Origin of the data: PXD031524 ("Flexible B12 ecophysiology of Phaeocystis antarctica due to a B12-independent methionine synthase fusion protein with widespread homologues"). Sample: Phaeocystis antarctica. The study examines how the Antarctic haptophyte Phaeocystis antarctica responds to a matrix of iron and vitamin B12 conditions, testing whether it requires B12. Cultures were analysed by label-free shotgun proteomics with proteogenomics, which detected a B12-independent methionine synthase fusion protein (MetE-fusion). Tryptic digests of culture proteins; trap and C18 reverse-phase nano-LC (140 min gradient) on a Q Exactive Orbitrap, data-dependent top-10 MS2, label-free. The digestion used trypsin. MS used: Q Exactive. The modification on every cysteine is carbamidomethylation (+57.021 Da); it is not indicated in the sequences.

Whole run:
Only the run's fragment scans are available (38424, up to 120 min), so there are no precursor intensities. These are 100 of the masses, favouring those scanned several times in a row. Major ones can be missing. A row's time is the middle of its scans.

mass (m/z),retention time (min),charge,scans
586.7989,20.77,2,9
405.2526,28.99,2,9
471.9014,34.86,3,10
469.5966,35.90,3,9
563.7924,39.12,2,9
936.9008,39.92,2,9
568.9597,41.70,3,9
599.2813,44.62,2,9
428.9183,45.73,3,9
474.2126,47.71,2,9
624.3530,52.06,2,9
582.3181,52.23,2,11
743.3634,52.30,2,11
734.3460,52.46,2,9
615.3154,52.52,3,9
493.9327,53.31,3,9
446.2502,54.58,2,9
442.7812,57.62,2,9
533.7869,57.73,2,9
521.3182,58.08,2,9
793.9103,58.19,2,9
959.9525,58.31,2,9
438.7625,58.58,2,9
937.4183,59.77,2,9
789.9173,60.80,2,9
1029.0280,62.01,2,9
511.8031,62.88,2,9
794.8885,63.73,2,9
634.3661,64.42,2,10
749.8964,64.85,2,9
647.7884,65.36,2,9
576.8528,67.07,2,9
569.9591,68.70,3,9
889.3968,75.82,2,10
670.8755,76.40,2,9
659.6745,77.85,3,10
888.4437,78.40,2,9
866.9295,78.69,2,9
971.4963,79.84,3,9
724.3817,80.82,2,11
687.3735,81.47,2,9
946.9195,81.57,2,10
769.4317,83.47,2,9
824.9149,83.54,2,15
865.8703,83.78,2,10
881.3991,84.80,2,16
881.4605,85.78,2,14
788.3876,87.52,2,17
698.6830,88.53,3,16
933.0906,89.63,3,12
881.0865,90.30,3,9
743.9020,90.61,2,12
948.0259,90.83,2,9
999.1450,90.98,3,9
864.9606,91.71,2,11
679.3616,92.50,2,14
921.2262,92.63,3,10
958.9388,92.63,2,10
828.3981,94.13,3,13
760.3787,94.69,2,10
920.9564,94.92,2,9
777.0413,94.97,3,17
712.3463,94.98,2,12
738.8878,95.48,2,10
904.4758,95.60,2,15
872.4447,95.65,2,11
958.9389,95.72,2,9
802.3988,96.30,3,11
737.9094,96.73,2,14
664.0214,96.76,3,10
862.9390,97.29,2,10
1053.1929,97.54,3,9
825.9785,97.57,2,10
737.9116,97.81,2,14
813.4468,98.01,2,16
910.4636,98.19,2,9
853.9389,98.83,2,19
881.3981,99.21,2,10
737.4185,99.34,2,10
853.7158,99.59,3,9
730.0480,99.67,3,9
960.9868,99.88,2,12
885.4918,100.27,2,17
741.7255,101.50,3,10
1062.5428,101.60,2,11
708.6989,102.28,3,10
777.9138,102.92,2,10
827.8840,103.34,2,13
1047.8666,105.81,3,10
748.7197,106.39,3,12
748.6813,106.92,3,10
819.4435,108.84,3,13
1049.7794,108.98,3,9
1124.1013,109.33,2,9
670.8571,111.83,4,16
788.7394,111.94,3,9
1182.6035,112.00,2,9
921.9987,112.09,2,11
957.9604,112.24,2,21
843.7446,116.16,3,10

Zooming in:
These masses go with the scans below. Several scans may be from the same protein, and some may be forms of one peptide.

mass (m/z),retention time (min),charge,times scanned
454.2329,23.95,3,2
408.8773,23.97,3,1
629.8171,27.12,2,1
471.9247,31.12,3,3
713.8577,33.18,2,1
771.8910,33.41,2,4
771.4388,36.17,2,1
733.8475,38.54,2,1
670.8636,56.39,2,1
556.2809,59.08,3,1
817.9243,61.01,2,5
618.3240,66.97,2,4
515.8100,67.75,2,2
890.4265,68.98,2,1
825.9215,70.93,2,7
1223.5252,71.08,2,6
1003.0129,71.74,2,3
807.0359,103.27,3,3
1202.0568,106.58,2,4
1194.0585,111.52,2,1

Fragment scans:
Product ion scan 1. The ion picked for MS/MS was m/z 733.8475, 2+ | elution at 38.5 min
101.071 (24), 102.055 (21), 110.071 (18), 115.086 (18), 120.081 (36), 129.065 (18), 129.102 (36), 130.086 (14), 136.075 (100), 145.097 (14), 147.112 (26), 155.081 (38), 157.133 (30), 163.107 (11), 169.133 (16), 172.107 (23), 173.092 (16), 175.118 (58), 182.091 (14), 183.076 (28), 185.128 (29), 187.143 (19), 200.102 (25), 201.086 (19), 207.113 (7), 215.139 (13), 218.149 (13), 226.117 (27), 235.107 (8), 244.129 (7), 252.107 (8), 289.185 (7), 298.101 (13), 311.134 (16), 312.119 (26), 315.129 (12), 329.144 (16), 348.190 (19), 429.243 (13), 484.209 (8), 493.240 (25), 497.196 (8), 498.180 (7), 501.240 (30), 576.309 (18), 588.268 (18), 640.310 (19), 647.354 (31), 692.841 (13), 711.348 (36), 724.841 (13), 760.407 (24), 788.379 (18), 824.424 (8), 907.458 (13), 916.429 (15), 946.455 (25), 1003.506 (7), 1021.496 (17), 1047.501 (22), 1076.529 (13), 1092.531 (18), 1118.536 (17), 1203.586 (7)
Fragment ions: 101.071 (a1); 102.055 (imm(E)); 120.081 (imm(F)); 129.102 (y1-H2O); 130.086 (y1-NH3); 147.112 (y1); 172.107 (a2); 182.091 (b2-H2O); 183.076 (b2-NH3); 200.102 (b2); 218.149 (y2); 289.185 (y3); 311.134 (b3-H2O); 312.119 (b3-NH3); 315.129 (int ADQ); 329.144 (b3); 429.243 (y5-CH4SO); 493.240 (y5); 497.196 (b5-H2O); 498.180 (b5-NH3); 576.309 (y6-CH4SO); 640.310 (y6); 711.348 (y7); 724.841 (parent-H2O++); 824.424 (y8)
Top hit: QAEADQIAFGM[Oxidation]AAK - near certain, 99%
Protein: Peptidase S9 prolyl oligopeptidase catalytic domain-containing protein (PANT1444_LOCUS16746, A0A7S0F5A7)

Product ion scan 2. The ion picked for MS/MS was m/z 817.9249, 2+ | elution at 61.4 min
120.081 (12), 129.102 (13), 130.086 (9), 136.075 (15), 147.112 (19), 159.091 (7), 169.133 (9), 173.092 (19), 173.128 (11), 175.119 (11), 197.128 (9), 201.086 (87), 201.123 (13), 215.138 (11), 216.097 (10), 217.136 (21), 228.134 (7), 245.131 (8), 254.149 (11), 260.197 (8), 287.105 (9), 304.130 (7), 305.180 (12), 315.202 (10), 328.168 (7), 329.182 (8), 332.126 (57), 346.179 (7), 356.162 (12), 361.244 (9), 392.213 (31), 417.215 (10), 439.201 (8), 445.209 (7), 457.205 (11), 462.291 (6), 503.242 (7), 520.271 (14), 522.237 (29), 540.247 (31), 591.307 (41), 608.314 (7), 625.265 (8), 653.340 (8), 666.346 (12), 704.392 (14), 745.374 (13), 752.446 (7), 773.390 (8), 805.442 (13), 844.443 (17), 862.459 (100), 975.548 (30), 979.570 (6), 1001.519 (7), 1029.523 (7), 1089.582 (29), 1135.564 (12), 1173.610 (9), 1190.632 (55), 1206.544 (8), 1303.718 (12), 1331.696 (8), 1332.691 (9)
Fragment ions: 129.102 (y1-H2O); 130.086 (y1-NH3); 147.112 (y1); 173.092 (a2); 197.128 (int IT-H2O); 201.086 (b2); 215.138 (int IT); 216.097 (int TN); 217.136 (int MI-CO); 228.134 (int NL); 245.131 (int MI); 304.130 (a3); 305.180 (y3); 328.168 (int MIT-H2O); 329.182 (int ITN); 332.126 (b3); 346.179 (int MIT); 392.213 (y4); 417.215 (a4); 445.209 (b4); 503.242 (y5-NH3); 520.271 (y5); 591.307 (y6); 704.392 (y7); 773.390 (b7); 805.442 (y8); 844.443 (y9-H2O); 862.459 (y9); 975.548 (y10); 1089.582 (y11); 1173.610 (y12-NH3); 1190.632 (y12); 1303.718 (y13)
Top hit: AEMITNLGTIAQSGTK - near certain, 99%
Protein: Histidine kinase/HSP90-like ATPase domain-containing protein (PANT1444_LOCUS2762, A0A6T7NR60)

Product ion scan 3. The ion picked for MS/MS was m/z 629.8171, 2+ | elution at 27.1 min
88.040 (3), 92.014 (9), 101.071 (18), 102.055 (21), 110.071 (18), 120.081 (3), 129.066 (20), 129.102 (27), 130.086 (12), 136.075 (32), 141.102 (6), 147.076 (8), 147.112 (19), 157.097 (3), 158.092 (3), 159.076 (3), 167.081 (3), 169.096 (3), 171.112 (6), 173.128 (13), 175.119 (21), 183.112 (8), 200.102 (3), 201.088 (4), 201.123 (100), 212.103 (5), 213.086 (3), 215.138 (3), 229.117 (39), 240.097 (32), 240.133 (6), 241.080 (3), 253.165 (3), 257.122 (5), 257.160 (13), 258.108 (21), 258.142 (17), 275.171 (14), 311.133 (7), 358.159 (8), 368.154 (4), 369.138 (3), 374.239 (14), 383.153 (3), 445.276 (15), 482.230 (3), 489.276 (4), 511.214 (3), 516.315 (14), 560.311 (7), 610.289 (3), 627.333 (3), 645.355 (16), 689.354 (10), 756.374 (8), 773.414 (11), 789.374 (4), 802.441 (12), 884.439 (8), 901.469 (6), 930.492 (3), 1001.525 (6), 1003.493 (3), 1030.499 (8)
Fragment ions: 88.040 (a1); 101.071 (imm(Q)); 102.055 (imm(E)); 129.102 (y1-H2O); 130.086 (y1-NH3); 147.112 (y1); 171.112 (int AV); 201.088 (int EA); 201.123 (a2); 229.117 (b2); 240.097 (int EQ-H2O); 257.122 (int QQ); 257.160 (y2-H2O); 258.108 (int EQ); 258.142 (y2-NH3); 275.171 (y2); 358.159 (b3); 374.239 (y3); 445.276 (y4); 516.315 (y5); 645.355 (y6); 773.414 (y7); 884.439 (y8-NH3); 901.469 (y8)
Top hit: DLEQQEAAVQK - near certain, 99%
Protein: Uncharacterized protein (PANT1444_LOCUS11002, A0A7S0HPY3)

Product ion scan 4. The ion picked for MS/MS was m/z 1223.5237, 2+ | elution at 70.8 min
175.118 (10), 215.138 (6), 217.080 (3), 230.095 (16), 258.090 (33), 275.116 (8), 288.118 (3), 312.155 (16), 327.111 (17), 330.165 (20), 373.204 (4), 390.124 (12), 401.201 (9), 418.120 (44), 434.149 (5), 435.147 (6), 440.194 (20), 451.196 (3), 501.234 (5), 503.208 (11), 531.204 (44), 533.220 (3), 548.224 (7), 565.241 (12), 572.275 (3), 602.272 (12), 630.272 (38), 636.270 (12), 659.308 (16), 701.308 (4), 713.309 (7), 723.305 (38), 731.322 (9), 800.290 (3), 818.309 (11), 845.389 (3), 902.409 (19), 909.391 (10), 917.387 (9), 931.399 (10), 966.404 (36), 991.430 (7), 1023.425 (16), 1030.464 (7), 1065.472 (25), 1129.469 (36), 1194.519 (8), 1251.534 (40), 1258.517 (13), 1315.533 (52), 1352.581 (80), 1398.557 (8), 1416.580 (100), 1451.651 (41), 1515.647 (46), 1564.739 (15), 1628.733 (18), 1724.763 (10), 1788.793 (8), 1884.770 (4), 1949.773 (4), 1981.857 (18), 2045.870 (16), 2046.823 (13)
Fragment ions: 175.118 (y1); 215.138 (b2); 217.080 (int TD); 230.095 (int PC-CO); 258.090 (int PC); 288.118 (int TDA); 312.155 (b3-H2O); 330.165 (b3); 401.201 (b4); 418.120 (int PCC); 434.149 (int CCL); 451.196 (y3); 531.204 (int PCCL); 533.220 (int CCLV); 565.241 (y4); 572.275 (y5-CH4SO); 630.272 (int PCCLV); 636.270 (y5); 659.308 (y6-CH4SO); 723.305 (y6); 731.322 (int PCCLVT); 818.309 (b7); 845.389 (y7-CH4SO); 902.409 (y8-CH4SO); 909.391 (y7); 931.399 (b8); 966.404 (y8); 991.430 (y17-CH4SO++); 1023.425 (y17++); 1030.464 (b9); 1065.472 (y9-CH4SO); 1129.469 (y9); 1194.519 (y10-CH4SO); 1251.534 (y11-CH4SO); 1258.517 (y10); 1315.533 (y11); 1352.581 (y12-CH4SO); 1416.580 (y12); 1451.651 (y13-CH4SO); 1515.647 (y13); 1564.739 (y14-CH4SO); 1628.733 (y14); 1724.763 (y15-CH4SO); 1981.857 (y17-CH4SO)
Top hit: LTDAPCCLVTGEYGWSANM[Oxidation]ER - near certain, 99%
Protein: Histidine kinase/HSP90-like ATPase domain-containing protein (PANT1444_LOCUS2762, A0A6T7NR60)

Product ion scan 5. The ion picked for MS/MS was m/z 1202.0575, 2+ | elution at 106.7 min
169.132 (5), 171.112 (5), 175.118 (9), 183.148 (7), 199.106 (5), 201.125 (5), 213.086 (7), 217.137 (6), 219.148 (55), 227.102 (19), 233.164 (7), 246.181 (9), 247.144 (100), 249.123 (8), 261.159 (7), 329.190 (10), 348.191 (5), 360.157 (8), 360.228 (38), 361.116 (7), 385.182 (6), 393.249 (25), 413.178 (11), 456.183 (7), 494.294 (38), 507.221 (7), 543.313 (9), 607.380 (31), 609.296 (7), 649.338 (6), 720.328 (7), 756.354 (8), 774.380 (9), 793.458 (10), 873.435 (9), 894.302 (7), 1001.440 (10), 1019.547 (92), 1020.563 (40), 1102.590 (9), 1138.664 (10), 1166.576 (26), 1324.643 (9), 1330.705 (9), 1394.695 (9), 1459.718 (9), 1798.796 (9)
Fragment ions: 199.106 (int PE-CO); 219.148 (a2); 227.102 (int PE); 233.164 (int FI-CO); 246.181 (y2); 247.144 (b2); 249.123 (int TF); 261.159 (int FI); 348.191 (int TFV); 360.157 (int IMD); 360.228 (b3); 361.116 (int MDN); 393.249 (y3); 413.178 (int PEW); 494.294 (y4); 607.380 (y5); 774.380 (int PEWLTF); 793.458 (y6); 1019.547 (y8); 1102.590 (y9-CH4SO); 1166.576 (y9); 1330.705 (y11-CH4SO); 1394.695 (y11)
Top hit: VFIMDNCEDLM[Oxidation]PEWLTFVK - near certain, 99%
Protein: Histidine kinase/HSP90-like ATPase domain-containing protein (PANT1444_LOCUS2762, A0A6T7NR60)

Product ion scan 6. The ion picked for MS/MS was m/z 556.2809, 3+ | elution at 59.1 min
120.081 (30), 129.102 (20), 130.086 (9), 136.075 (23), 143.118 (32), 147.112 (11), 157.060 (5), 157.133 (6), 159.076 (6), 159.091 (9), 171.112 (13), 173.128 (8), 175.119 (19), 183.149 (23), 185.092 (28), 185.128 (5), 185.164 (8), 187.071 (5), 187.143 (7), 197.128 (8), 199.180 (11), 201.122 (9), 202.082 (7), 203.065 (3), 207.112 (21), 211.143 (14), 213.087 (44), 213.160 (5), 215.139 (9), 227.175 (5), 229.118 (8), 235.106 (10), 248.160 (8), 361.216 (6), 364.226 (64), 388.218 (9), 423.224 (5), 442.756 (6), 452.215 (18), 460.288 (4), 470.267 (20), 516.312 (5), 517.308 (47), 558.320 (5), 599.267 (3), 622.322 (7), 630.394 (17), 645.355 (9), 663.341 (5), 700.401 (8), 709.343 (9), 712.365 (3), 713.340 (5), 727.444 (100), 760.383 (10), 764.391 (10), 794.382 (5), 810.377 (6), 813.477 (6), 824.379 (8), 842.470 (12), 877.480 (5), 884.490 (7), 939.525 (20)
Fragment ions: 129.102 (y1-H2O); 130.086 (y1-NH3); 147.112 (y1); 202.082 (b2); 248.160 (y2); 388.218 (y4-CH4SO); 452.215 (y4); 558.320 (y6-CH4SO); 622.322 (y6); 645.355 (y7-CH4SO); 712.365 (b7-H2O); 713.340 (b7-NH3); 760.383 (y8-CH4SO); 824.379 (y8)
Top hit: SNNSLTIIDSGIGM[Oxidation]TK - very likely, 90%
Protein: Histidine kinase/HSP90-like ATPase domain-containing protein (PANT1444_LOCUS2762, A0A6T7NR60)
Apparently also in the isolation window: AVPDPLGVVSR, charge 2, m/z 555.32; its peaks: 171.112 (b2); 175.119 (y1); 361.216 (y3); 460.288 (y4); 517.308 (y5); 630.394 (y6); 727.444 (y7); 842.470 (y8); 939.525 (y9)

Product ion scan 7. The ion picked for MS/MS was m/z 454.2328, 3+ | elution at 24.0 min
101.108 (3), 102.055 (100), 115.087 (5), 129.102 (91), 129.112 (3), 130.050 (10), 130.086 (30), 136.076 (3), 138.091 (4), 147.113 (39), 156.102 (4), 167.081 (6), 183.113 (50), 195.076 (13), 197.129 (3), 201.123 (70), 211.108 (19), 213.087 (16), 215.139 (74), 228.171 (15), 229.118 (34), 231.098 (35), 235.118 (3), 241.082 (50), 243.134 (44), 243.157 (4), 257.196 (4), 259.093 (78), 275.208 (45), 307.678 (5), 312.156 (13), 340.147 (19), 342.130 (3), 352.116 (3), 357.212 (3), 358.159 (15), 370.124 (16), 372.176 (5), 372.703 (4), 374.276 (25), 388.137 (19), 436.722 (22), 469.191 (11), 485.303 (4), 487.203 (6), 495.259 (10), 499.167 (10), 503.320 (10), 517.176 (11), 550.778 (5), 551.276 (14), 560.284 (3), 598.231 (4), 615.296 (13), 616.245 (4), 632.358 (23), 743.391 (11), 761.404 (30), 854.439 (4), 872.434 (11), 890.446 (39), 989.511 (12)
Fragment ions: 101.108 (imm(K)); 102.055 (imm(E)); 129.102 (y1-H2O); 130.086 (y1-NH3); 147.113 (y1); 215.139 (a2); 243.134 (b2); 243.157 (y4-H2O++); 257.196 (y2-H2O); 275.208 (y2); 307.678 (y5-H2O++); 357.212 (int EVK); 358.159 (int EEV); 370.124 (int EEE-H2O); 372.176 (b3); 374.276 (y3); 388.137 (int EEE); 436.722 (y7-H2O++); 485.303 (y4-H2O); 487.203 (int EEVE); 495.259 (y8++); 503.320 (y4); 517.176 (int EEEE); 550.778 (y9-H2O++); 615.296 (y10-H2O++); 632.358 (y5); 743.391 (y6-H2O); 761.404 (y6); 872.434 (y7-H2O); 890.446 (y7); 989.511 (y8)
Top hit: IEEVEEEEVKK - near certain, 99%
Protein: Histidine kinase/HSP90-like ATPase domain-containing protein (PANT1444_LOCUS2762, A0A6T7NR60)

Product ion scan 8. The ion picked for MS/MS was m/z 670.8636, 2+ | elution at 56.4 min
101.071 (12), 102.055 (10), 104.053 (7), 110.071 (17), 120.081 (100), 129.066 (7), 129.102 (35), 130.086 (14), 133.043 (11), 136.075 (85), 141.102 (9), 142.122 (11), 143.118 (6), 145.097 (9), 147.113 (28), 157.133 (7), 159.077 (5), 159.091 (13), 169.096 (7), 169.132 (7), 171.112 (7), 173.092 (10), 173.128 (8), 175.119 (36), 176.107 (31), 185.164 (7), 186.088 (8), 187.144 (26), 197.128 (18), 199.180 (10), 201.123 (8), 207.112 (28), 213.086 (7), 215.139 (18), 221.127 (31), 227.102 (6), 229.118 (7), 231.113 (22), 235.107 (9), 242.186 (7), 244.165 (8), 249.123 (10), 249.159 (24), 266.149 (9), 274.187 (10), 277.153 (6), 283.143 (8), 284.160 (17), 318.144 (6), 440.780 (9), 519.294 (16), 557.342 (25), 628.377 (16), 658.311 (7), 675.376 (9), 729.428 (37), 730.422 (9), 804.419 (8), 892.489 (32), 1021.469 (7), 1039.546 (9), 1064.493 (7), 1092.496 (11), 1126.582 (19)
Fragment ions: 120.081 (imm(F)); 136.075 (imm(Y)); 141.102 (int AP-CO); 145.097 (int TA-CO); 169.096 (int AP); 173.092 (int TA); 175.119 (y1); 187.144 (a2); 197.128 (b2-H2O); 207.112 (int SF-CO); 215.139 (b2); 235.107 (int SF); 284.160 (b3-H2O); 557.342 (y5); 628.377 (y6); 729.428 (y7); 892.489 (y8); 1039.546 (y9); 1126.582 (y10)
Top hit: ITSFYTAPTAIR - near certain, 99%
Protein: Acetyl-coenzyme A synthetase (PANT1444_LOCUS16817, A0A7S0F3D3)

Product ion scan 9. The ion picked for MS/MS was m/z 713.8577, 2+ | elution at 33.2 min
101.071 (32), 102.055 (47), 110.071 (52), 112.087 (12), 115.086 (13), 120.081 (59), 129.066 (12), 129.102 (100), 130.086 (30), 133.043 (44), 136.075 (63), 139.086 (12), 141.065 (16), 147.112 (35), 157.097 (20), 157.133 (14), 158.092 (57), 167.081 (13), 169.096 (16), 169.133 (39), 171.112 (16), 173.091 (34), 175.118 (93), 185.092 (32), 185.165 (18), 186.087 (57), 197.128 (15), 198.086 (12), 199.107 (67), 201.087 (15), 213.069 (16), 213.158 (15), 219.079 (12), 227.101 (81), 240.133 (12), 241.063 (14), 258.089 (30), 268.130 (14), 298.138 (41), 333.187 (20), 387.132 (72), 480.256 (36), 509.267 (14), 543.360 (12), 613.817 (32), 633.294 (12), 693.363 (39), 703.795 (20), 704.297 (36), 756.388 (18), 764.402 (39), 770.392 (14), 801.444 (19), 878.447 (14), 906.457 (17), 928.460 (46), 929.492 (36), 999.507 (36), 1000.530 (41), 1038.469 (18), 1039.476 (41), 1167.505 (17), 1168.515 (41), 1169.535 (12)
Fragment ions: no ion series assigned
Top hit: not identified
A peptide near this m/z would explain some peaks: CPECNANVFASR, charge 2, m/z 712.80; its peaks: 175.118 (y1); 258.089 (b2); 333.187 (y3); 387.132 (b3); 480.256 (y4); 693.363 (y6); 764.402 (y7); 878.447 (y8)

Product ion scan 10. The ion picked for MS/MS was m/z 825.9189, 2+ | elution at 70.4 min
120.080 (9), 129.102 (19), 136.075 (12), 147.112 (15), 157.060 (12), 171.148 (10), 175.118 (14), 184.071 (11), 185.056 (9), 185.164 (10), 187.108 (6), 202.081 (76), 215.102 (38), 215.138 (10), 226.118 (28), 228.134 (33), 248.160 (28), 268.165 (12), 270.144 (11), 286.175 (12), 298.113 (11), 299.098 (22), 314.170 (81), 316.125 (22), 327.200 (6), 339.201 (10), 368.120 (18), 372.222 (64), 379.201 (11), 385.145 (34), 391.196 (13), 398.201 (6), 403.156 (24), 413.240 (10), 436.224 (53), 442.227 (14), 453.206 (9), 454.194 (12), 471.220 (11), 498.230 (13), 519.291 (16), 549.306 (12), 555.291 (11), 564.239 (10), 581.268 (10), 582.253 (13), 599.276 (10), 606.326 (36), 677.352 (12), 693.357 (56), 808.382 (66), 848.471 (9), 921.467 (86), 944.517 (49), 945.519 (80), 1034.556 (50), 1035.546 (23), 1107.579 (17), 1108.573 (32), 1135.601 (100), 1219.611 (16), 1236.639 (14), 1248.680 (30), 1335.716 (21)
Relative to scan 6, the neutral mass is about 16.00 Da lighter. Shared peaks include that scan's b2, y1 and y2. Shifted by that mass: that scan's y4 to 436.224, y6 to 606.326, y8 to 808.382.
Fragment ions: 129.102 (y1-H2O); 147.112 (y1); 184.071 (b2-H2O); 185.056 (b2-NH3); 202.081 (b2); 215.138 (int LT); 228.134 (int GIG); 248.160 (y2); 298.113 (b3-H2O); 299.098 (b3-NH3); 316.125 (b3); 379.201 (y3); 385.145 (b4-H2O); 403.156 (b4); 436.224 (y4); 498.230 (b5-H2O); 549.306 (y5); 599.276 (b6-H2O); 606.326 (y6); 693.357 (y7); 808.382 (y8); 921.467 (y9); 1034.556 (y10); 1135.601 (y11); 1248.680 (y12); 1335.716 (y13)
Top hit: SNNSLTIIDSGIGMTK - near certain, 99%
Protein: Histidine kinase/HSP90-like ATPase domain-containing protein (PANT1444_LOCUS2762, A0A6T7NR60)

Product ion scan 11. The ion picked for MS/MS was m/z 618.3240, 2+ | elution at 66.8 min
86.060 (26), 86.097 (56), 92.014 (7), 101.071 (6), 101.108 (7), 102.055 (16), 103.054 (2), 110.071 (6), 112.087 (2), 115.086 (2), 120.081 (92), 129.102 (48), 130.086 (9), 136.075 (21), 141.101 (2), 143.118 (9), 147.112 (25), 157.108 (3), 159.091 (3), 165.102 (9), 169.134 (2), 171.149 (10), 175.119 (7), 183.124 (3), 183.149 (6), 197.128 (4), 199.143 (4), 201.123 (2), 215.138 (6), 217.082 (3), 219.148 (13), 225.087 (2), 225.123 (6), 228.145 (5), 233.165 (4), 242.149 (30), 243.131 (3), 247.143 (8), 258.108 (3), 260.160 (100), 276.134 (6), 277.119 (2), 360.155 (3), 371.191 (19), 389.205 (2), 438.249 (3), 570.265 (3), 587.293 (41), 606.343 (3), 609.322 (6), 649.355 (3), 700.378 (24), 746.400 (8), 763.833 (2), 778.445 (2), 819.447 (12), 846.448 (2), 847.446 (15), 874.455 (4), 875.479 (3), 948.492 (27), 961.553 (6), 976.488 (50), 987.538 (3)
Fragment ions: 86.097 (imm(L/I)); 101.108 (imm(K)); 102.055 (imm(E)); 112.087 (imm(R-NH3)); 120.081 (imm(F)); 129.102 (y1-H2O); 130.086 (y1-NH3); 147.112 (y1); 228.145 (b2); 242.149 (y2-H2O); 243.131 (y2-NH3); 260.160 (y2); 277.119 (int FE); 360.155 (int PFD); 371.191 (y3-H2O); 389.205 (y3); 570.265 (b5-NH3); 587.293 (b5); 609.322 (parent-H2O++); 649.355 (y5); 700.378 (b6); 819.447 (a7); 847.446 (b7); 948.492 (a8); 976.488 (b8)
Top hit: RAPFDLFEP[Oxidation]K - very likely, 90%
Protein: Histidine kinase/HSP90-like ATPase domain-containing protein (PANT1444_LOCUS2762, A0A6T7NR60)

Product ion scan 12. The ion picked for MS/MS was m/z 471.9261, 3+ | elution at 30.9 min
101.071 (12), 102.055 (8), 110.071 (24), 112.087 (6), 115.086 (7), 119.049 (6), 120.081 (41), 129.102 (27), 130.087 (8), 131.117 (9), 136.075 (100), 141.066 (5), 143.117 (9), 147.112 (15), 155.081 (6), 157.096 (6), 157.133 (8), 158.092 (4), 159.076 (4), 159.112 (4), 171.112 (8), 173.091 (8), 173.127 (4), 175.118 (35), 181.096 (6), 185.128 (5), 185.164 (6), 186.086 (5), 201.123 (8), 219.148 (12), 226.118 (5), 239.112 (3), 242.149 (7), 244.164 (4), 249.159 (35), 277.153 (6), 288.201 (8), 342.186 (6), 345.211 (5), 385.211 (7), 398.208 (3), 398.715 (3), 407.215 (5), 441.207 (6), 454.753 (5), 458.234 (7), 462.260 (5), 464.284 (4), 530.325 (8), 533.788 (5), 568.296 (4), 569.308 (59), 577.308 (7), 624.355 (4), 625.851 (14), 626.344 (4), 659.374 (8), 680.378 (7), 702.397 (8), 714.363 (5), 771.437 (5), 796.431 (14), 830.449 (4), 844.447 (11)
Fragment ions: no ion series assigned
Top hit: no reliable match

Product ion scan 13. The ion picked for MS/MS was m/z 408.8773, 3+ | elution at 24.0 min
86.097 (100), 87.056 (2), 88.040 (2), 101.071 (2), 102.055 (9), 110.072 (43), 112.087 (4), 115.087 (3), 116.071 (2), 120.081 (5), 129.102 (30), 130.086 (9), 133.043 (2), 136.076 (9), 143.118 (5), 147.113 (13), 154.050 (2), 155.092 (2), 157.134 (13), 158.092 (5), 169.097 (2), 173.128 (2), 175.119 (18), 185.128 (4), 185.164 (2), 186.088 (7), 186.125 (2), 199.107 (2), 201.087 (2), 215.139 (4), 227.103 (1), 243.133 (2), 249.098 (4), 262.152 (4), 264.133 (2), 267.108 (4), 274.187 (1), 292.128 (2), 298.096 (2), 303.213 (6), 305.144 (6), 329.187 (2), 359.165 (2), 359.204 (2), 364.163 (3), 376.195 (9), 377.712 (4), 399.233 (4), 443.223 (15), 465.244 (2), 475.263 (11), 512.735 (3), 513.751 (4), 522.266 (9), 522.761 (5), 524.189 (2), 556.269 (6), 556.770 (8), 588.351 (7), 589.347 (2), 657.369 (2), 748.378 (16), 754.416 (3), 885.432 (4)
Fragment ions: 86.097 (imm(L/I)); 87.056 (imm(N)); 102.055 (imm(E)); 110.072 (imm(H)); 112.087 (imm(R-NH3)); 133.043 (imm(C(cam))); 158.092 (y1-NH3); 175.119 (y1); 199.107 (int PE-CO); 227.103 (int PE); 249.098 (int EH-H2O); 262.152 (y2); 267.108 (int EH); 298.096 (int HC); 359.165 (y3-NH3); 364.163 (int PEH); 376.195 (y3); 443.223 (y7++); 475.263 (y4); 524.189 (int PEHC); 556.269 (y9++); 556.770 (y9++ iso1); 588.351 (y5); 748.378 (y6); 885.432 (y7)
Top hit: IPEHCIVNSR - near certain, 99%
Protein: Uncharacterized protein (PANT1444_LOCUS11002, A0A7S0HPY3)

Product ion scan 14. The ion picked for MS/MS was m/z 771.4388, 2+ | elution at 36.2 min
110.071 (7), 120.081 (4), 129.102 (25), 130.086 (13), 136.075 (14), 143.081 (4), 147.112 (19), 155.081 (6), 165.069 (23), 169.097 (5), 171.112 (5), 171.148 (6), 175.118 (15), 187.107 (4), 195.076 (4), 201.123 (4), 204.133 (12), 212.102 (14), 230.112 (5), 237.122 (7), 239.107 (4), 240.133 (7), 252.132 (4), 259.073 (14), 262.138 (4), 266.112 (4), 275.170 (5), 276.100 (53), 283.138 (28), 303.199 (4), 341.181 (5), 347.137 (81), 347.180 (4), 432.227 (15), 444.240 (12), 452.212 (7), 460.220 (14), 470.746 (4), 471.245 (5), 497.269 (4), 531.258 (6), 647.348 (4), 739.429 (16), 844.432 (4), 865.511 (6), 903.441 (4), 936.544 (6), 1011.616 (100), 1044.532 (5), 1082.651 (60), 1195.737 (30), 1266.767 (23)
Fragment ions: 129.102 (y1-H2O); 130.086 (y1-NH3); 143.081 (int AA); 147.112 (y1); 169.097 (int AP); 212.102 (b2-CH4SO); 240.133 (int APA); 259.073 (b2-NH3); 262.138 (y2); 276.100 (b2); 283.138 (b3-CH4SO); 347.137 (b3); 432.227 (a4); 460.220 (b4); 531.258 (b5); 1011.616 (y9); 1082.651 (y10); 1195.737 (y11); 1266.767 (y12)
Top hit: M[Oxidation]QAIAPAAK[Trimethyl]VLQDK - long shot, 35%
Protein: Membrane insertase YidC/Oxa/ALB C-terminal domain-containing protein (PANT1444_LOCUS7230, A0A7S0ED68), if the peptide is right

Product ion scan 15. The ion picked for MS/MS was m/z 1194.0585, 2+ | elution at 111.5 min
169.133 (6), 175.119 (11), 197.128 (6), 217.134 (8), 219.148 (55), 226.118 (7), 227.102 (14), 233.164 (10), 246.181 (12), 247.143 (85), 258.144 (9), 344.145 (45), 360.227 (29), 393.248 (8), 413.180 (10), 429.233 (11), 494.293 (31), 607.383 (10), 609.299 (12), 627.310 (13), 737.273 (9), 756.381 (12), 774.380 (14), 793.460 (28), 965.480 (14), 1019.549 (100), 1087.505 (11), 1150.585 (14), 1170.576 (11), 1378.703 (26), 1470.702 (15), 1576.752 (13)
Compared with scan 5, the neutral mass is about 16.00 Da lighter. Shared peaks include that scan's b2, b3, y2, y3, y4, y5, y6 and y8. Shifted by that mass: that scan's y9 to 1150.585, y11 to 1378.703.
Fragment ions: 219.148 (a2); 227.102 (int PE); 246.181 (y2); 247.143 (b2); 360.227 (b3); 393.248 (y3); 413.180 (int PEW); 494.293 (y4); 607.383 (y5); 627.310 (int PEWLT); 774.380 (int PEWLTF); 793.460 (y6); 1019.549 (y8); 1150.585 (y9); 1378.703 (y11)
Top hit: VFIMDNCEDLMPEWLTFVK - near certain, 99%
Protein: Histidine kinase/HSP90-like ATPase domain-containing protein (PANT1444_LOCUS2762, A0A6T7NR60)

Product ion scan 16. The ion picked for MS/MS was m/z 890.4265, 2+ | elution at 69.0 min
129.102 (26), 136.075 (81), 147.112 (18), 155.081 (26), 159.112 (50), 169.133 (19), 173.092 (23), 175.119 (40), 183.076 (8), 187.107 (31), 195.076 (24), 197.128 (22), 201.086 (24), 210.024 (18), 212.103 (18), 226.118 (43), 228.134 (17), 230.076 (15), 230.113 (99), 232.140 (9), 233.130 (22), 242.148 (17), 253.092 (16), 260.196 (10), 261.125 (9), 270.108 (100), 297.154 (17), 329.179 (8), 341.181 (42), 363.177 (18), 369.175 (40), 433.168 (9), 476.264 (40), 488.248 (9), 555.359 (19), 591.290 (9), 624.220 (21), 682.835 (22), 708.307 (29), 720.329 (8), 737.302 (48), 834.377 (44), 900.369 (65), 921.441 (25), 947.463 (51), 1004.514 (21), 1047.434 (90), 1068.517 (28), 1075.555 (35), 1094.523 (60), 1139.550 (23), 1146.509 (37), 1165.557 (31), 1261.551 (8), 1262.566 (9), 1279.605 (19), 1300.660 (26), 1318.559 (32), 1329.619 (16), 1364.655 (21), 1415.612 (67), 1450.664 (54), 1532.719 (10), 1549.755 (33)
Fragment ions: 129.102 (y1-H2O); 147.112 (y1); 159.112 (a2); 187.107 (b2); 260.196 (y2); 682.835 (y11++); 921.441 (y7); 1004.514 (y8-CH4SO); 1068.517 (y8); 1075.555 (y9-CH4SO); 1139.550 (y9); 1300.660 (y11-CH4SO); 1364.655 (y11)
Top hit: SVNDPQAFWM[Oxidation]EQALK - very likely, 90%
Protein: Acetyl-coenzyme A synthetase (PANT1444_LOCUS16817, A0A7S0F3D3)
Apparently also in the isolation window: TQVGNNAFLNEDLMGR, charge 2, m/z 889.93; its peaks: 175.119 (y1); 230.113 (b2); 232.140 (y2); 329.179 (b3); 363.177 (y3); 476.264 (y4); 591.290 (y5); 720.329 (y6); 834.377 (y7); 947.463 (y8); 1094.523 (y9); 1165.557 (y10); 1279.605 (y11); 1450.664 (y13)

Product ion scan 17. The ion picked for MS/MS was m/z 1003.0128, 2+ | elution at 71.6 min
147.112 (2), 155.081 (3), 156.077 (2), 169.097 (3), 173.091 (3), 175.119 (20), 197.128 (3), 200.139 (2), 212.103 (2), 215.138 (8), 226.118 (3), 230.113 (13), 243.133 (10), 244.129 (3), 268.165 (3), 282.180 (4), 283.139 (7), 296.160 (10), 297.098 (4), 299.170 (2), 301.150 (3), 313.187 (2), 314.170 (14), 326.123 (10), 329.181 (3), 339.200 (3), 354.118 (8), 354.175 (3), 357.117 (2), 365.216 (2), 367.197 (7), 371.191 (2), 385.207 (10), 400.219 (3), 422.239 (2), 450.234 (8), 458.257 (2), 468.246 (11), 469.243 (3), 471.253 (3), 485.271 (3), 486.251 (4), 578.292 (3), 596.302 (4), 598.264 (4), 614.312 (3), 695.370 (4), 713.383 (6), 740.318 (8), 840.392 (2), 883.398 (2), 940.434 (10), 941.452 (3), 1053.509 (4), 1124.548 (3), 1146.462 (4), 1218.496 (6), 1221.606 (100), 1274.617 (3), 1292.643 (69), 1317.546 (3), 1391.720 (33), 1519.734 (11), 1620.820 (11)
Fragment ions: 155.081 (int AT-H2O); 169.097 (int AP); 173.091 (int AT); 175.119 (y1); 212.103 (int TQ-H2O); 215.138 (a2); 226.118 (int AAT-H2O); 230.113 (int TQ); 243.133 (b2); 244.129 (int AAT); 268.165 (int VAP); 282.180 (int PAI); 283.139 (int ATQ-H2O); 296.160 (b3-H2O); 299.170 (int QVA); 301.150 (int ATQ); 314.170 (b3); 329.181 (int TQV); 339.200 (int VAPA); 367.197 (b4-H2O); 385.207 (b4); 400.219 (int ATQV); 458.257 (a5); 468.246 (b5-H2O); 486.251 (b5); 596.302 (b6-H2O); 614.312 (b6); 695.370 (b7-H2O); 713.383 (b7); 740.318 (y6); 940.434 (y8); 1053.509 (y9); 1124.548 (y10); 1221.606 (y11); 1292.643 (y12); 1391.720 (y13); 1620.820 (y15)
Top hit: ELAATQVAPAITVASEYDR - near certain, 99%
Protein: Uncharacterized protein (PANT1444_LOCUS2312, A0A7S0E0D3)

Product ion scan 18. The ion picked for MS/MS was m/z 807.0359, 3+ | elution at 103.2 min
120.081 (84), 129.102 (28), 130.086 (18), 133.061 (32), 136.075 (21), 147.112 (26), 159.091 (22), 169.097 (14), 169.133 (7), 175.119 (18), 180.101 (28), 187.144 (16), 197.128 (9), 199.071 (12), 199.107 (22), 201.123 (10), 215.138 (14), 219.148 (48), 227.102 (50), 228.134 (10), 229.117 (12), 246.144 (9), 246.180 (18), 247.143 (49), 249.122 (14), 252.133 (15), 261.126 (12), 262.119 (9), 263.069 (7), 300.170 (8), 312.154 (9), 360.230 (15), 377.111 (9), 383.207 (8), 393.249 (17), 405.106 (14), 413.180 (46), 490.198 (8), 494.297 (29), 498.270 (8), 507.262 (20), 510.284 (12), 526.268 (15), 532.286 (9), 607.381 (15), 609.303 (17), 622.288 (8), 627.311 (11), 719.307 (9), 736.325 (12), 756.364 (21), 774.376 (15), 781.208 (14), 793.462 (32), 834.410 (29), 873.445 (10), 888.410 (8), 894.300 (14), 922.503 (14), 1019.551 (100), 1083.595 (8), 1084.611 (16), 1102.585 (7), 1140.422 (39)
Compared with scan 5, the neutral mass is about 15.99 Da heavier. Recurring here: scan 5's b2, b3, y2, y3, y4, y5, y6 and y8.
Fragment ions: 120.081 (imm(F)); 129.102 (y1-H2O); 130.086 (y1-NH3); 147.112 (y1); 159.091 (imm(W)); 187.144 (int LT-CO); 197.128 (y3++); 199.107 (int PE-CO); 201.123 (int DL-CO); 215.138 (int LT); 219.148 (a2); 227.102 (int PE); 229.117 (int DL); 246.180 (y2); 247.143 (b2); 249.122 (int TF); 261.126 (int IM[Oxidation]); 263.069 (int M[Oxidation]D); 300.170 (int WL); 360.230 (b3); 377.111 (int M[Oxidation]DN); 393.249 (y3); 405.106 (int CED); 413.180 (int PEW); 490.198 (int IM[Oxidation]DN); 494.297 (y4); 507.262 (b4); 510.284 (y8++); 526.268 (int PEWL); 607.381 (y5); 622.288 (b5); 627.311 (int PEWLT); 719.307 (b6-NH3); 736.325 (b6); 774.376 (int PEWLTF); 793.462 (y6); 922.503 (y7); 1019.551 (y8); 1102.585 (y9-CH4SO); 1140.422 (b9)
Top hit: VFIM[Oxidation]DNCEDLM[Oxidation]PEWLTFVK - near certain, 99%
Protein: Histidine kinase/HSP90-like ATPase domain-containing protein (PANT1444_LOCUS2762, A0A6T7NR60)

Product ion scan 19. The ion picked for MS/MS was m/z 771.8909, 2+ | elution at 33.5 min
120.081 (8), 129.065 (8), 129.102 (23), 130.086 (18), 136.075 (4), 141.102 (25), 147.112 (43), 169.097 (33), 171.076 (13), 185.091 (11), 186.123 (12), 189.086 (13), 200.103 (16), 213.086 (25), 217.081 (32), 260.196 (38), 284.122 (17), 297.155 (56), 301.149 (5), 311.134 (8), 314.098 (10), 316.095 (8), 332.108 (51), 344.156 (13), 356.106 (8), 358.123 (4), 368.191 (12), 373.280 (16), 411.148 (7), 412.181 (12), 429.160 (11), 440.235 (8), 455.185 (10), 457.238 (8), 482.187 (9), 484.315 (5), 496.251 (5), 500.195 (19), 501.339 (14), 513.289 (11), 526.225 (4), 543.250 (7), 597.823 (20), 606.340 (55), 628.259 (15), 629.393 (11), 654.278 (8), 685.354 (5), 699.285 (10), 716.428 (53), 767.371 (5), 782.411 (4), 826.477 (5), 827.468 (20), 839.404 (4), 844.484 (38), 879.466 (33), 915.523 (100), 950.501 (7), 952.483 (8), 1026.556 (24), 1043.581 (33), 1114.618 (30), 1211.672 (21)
Fragment ions: 129.102 (y1-H2O); 130.086 (y1-NH3); 141.102 (int PA-CO); 147.112 (y1); 169.097 (int PA); 185.091 (int DP-CO); 189.086 (a2); 200.103 (int AQ); 213.086 (int DP); 217.081 (b2); 260.196 (y2); 284.122 (int DPA); 297.155 (int PAQ); 314.098 (b3-H2O); 332.108 (b3); 344.156 (int QSQ); 368.191 (int PAQA); 373.280 (y3); 411.148 (b4-H2O); 412.181 (int DPAQ); 429.160 (b4); 457.238 (int SQQI); 482.187 (b5-H2O); 484.315 (y4-NH3); 496.251 (int PAQAQ); 500.195 (b5); 501.339 (y4); 513.289 (y9-H2O++); 597.823 (y11-NH3++); 606.340 (y11++); 628.259 (b6); 629.393 (y5); 699.285 (b7); 716.428 (y6); 826.477 (y7-H2O); 844.484 (y7); 915.523 (y8); 1026.556 (y9-NH3); 1043.581 (y9); 1114.618 (y10); 1211.672 (y11)
Top hit: TDDPAQAQSQQILK - near certain, 99%
Protein: Membrane insertase YidC/Oxa/ALB C-terminal domain-containing protein (PANT1444_LOCUS7230, A0A7S0ED68)

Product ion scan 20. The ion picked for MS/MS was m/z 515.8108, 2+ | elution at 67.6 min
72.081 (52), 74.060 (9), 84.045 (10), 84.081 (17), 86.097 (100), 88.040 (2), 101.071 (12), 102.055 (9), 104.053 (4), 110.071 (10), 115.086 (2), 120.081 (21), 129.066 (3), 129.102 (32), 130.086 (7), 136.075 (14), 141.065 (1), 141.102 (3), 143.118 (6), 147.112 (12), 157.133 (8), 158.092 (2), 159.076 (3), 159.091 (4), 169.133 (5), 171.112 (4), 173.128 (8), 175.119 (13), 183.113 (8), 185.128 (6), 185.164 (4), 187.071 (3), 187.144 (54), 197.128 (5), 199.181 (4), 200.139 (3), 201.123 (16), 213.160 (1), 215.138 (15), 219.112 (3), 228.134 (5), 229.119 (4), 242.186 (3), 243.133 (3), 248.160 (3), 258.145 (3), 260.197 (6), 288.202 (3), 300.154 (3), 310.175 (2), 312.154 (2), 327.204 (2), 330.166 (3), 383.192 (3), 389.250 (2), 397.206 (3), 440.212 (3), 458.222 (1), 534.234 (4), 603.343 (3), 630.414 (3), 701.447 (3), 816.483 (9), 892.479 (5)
Fragment ions: 72.081 (imm(V)); 74.060 (a1); 84.081 (imm(K-NH3)); 86.097 (imm(L/I)); 88.040 (imm(D)); 129.102 (y1-H2O); 130.086 (y1-NH3); 141.065 (int TG-H2O); 147.112 (y1); 157.133 (int AL-CO); 159.076 (int TG); 185.128 (int AL); 185.164 (int VL-CO); 187.071 (int DA); 187.144 (a2); 197.128 (b2-H2O); 201.123 (int LD-CO); 213.160 (int VL); 215.138 (b2); 229.119 (int LD); 242.186 (y2-H2O); 258.145 (int TGV); 260.197 (y2); 300.154 (int LDA); 312.154 (b3-H2O); 330.166 (b3); 383.192 (b4-H2O); 630.414 (y6); 701.447 (y7); 816.483 (y8)
Top hit: TLDALTGVLK - near certain, 99%
Protein: Uncharacterized protein (PANT1444_LOCUS2312, A0A7S0E0D3)

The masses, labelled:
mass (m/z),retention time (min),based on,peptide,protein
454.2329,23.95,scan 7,IEEVEEEEVKK,Histidine kinase/HSP90-like ATPase domain-containing protein (A0A6T7NR60)
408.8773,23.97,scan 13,IPEHCIVNSR,Uncharacterized protein (A0A7S0HPY3)
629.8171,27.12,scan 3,DLEQQEAAVQK,Uncharacterized protein (A0A7S0HPY3)
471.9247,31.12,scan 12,unassigned,-
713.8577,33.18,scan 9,unassigned,-
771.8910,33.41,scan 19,TDDPAQAQSQQILK,Membrane insertase YidC/Oxa/ALB C-terminal domain-containing protein (A0A7S0ED68)
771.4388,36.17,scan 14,M[Oxidation]QAIAPAAK[Trimethyl]VLQDK (only a guess),"Membrane insertase YidC/Oxa/ALB C-terminal domain-containing protein (A0A7S0ED68), if the peptide is right"
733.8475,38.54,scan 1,QAEADQIAFGM[Oxidation]AAK,Peptidase S9 prolyl oligopeptidase catalytic domain-containing protein (A0A7S0F5A7)
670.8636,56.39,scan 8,ITSFYTAPTAIR,Acetyl-coenzyme A synthetase (A0A7S0F3D3)
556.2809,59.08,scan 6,SNNSLTIIDSGIGM[Oxidation]TK,Histidine kinase/HSP90-like ATPase domain-containing protein (A0A6T7NR60)
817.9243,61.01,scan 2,AEMITNLGTIAQSGTK,Histidine kinase/HSP90-like ATPase domain-containing protein (A0A6T7NR60)
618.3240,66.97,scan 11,RAPFDLFEP[Oxidation]K,Histidine kinase/HSP90-like ATPase domain-containing protein (A0A6T7NR60)
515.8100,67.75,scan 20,TLDALTGVLK,Uncharacterized protein (A0A7S0E0D3)
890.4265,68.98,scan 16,SVNDPQAFWM[Oxidation]EQALK,Acetyl-coenzyme A synthetase (A0A7S0F3D3)
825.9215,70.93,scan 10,SNNSLTIIDSGIGMTK,Histidine kinase/HSP90-like ATPase domain-containing protein (A0A6T7NR60)
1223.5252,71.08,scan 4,LTDAPCCLVTGEYGWSANM[Oxidation]ER,Histidine kinase/HSP90-like ATPase domain-containing protein (A0A6T7NR60)
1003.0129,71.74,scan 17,ELAATQVAPAITVASEYDR,Uncharacterized protein (A0A7S0E0D3)
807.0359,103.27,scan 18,VFIM[Oxidation]DNCEDLM[Oxidation]PEWLTFVK,Histidine kinase/HSP90-like ATPase domain-containing protein (A0A6T7NR60)
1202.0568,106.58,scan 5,VFIMDNCEDLM[Oxidation]PEWLTFVK,Histidine kinase/HSP90-like ATPase domain-containing protein (A0A6T7NR60)
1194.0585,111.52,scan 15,VFIMDNCEDLMPEWLTFVK,Histidine kinase/HSP90-like ATPase domain-containing protein (A0A6T7NR60)

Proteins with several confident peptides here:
- Scans 2, 4, 5, 6, 7, 10, 11, 15 and 18: 6 peptides of Histidine kinase/HSP90-like ATPase domain-containing protein (PANT1444_LOCUS2762, A0A6T7NR60). These scans cover residues 73-104, 242-252, 325-334, 348-366 and 572-592 of its 707 residues.
- Scans 3 and 13: 2 peptides of Uncharacterized protein (PANT1444_LOCUS11002, A0A7S0HPY3). These scans cover residues 128-138 and 179-188 of its 361 residues.
- Scans 8 and 16: 2 peptides of Acetyl-coenzyme A synthetase (PANT1444_LOCUS16817, A0A7S0F3D3). These scans cover residues 46-60 and 362-373 of its 664 residues.
- Scans 17 and 20: 2 peptides of Uncharacterized protein (PANT1444_LOCUS2312, A0A7S0E0D3). These scans cover residues 31-49 and 135-144 of its 477 residues.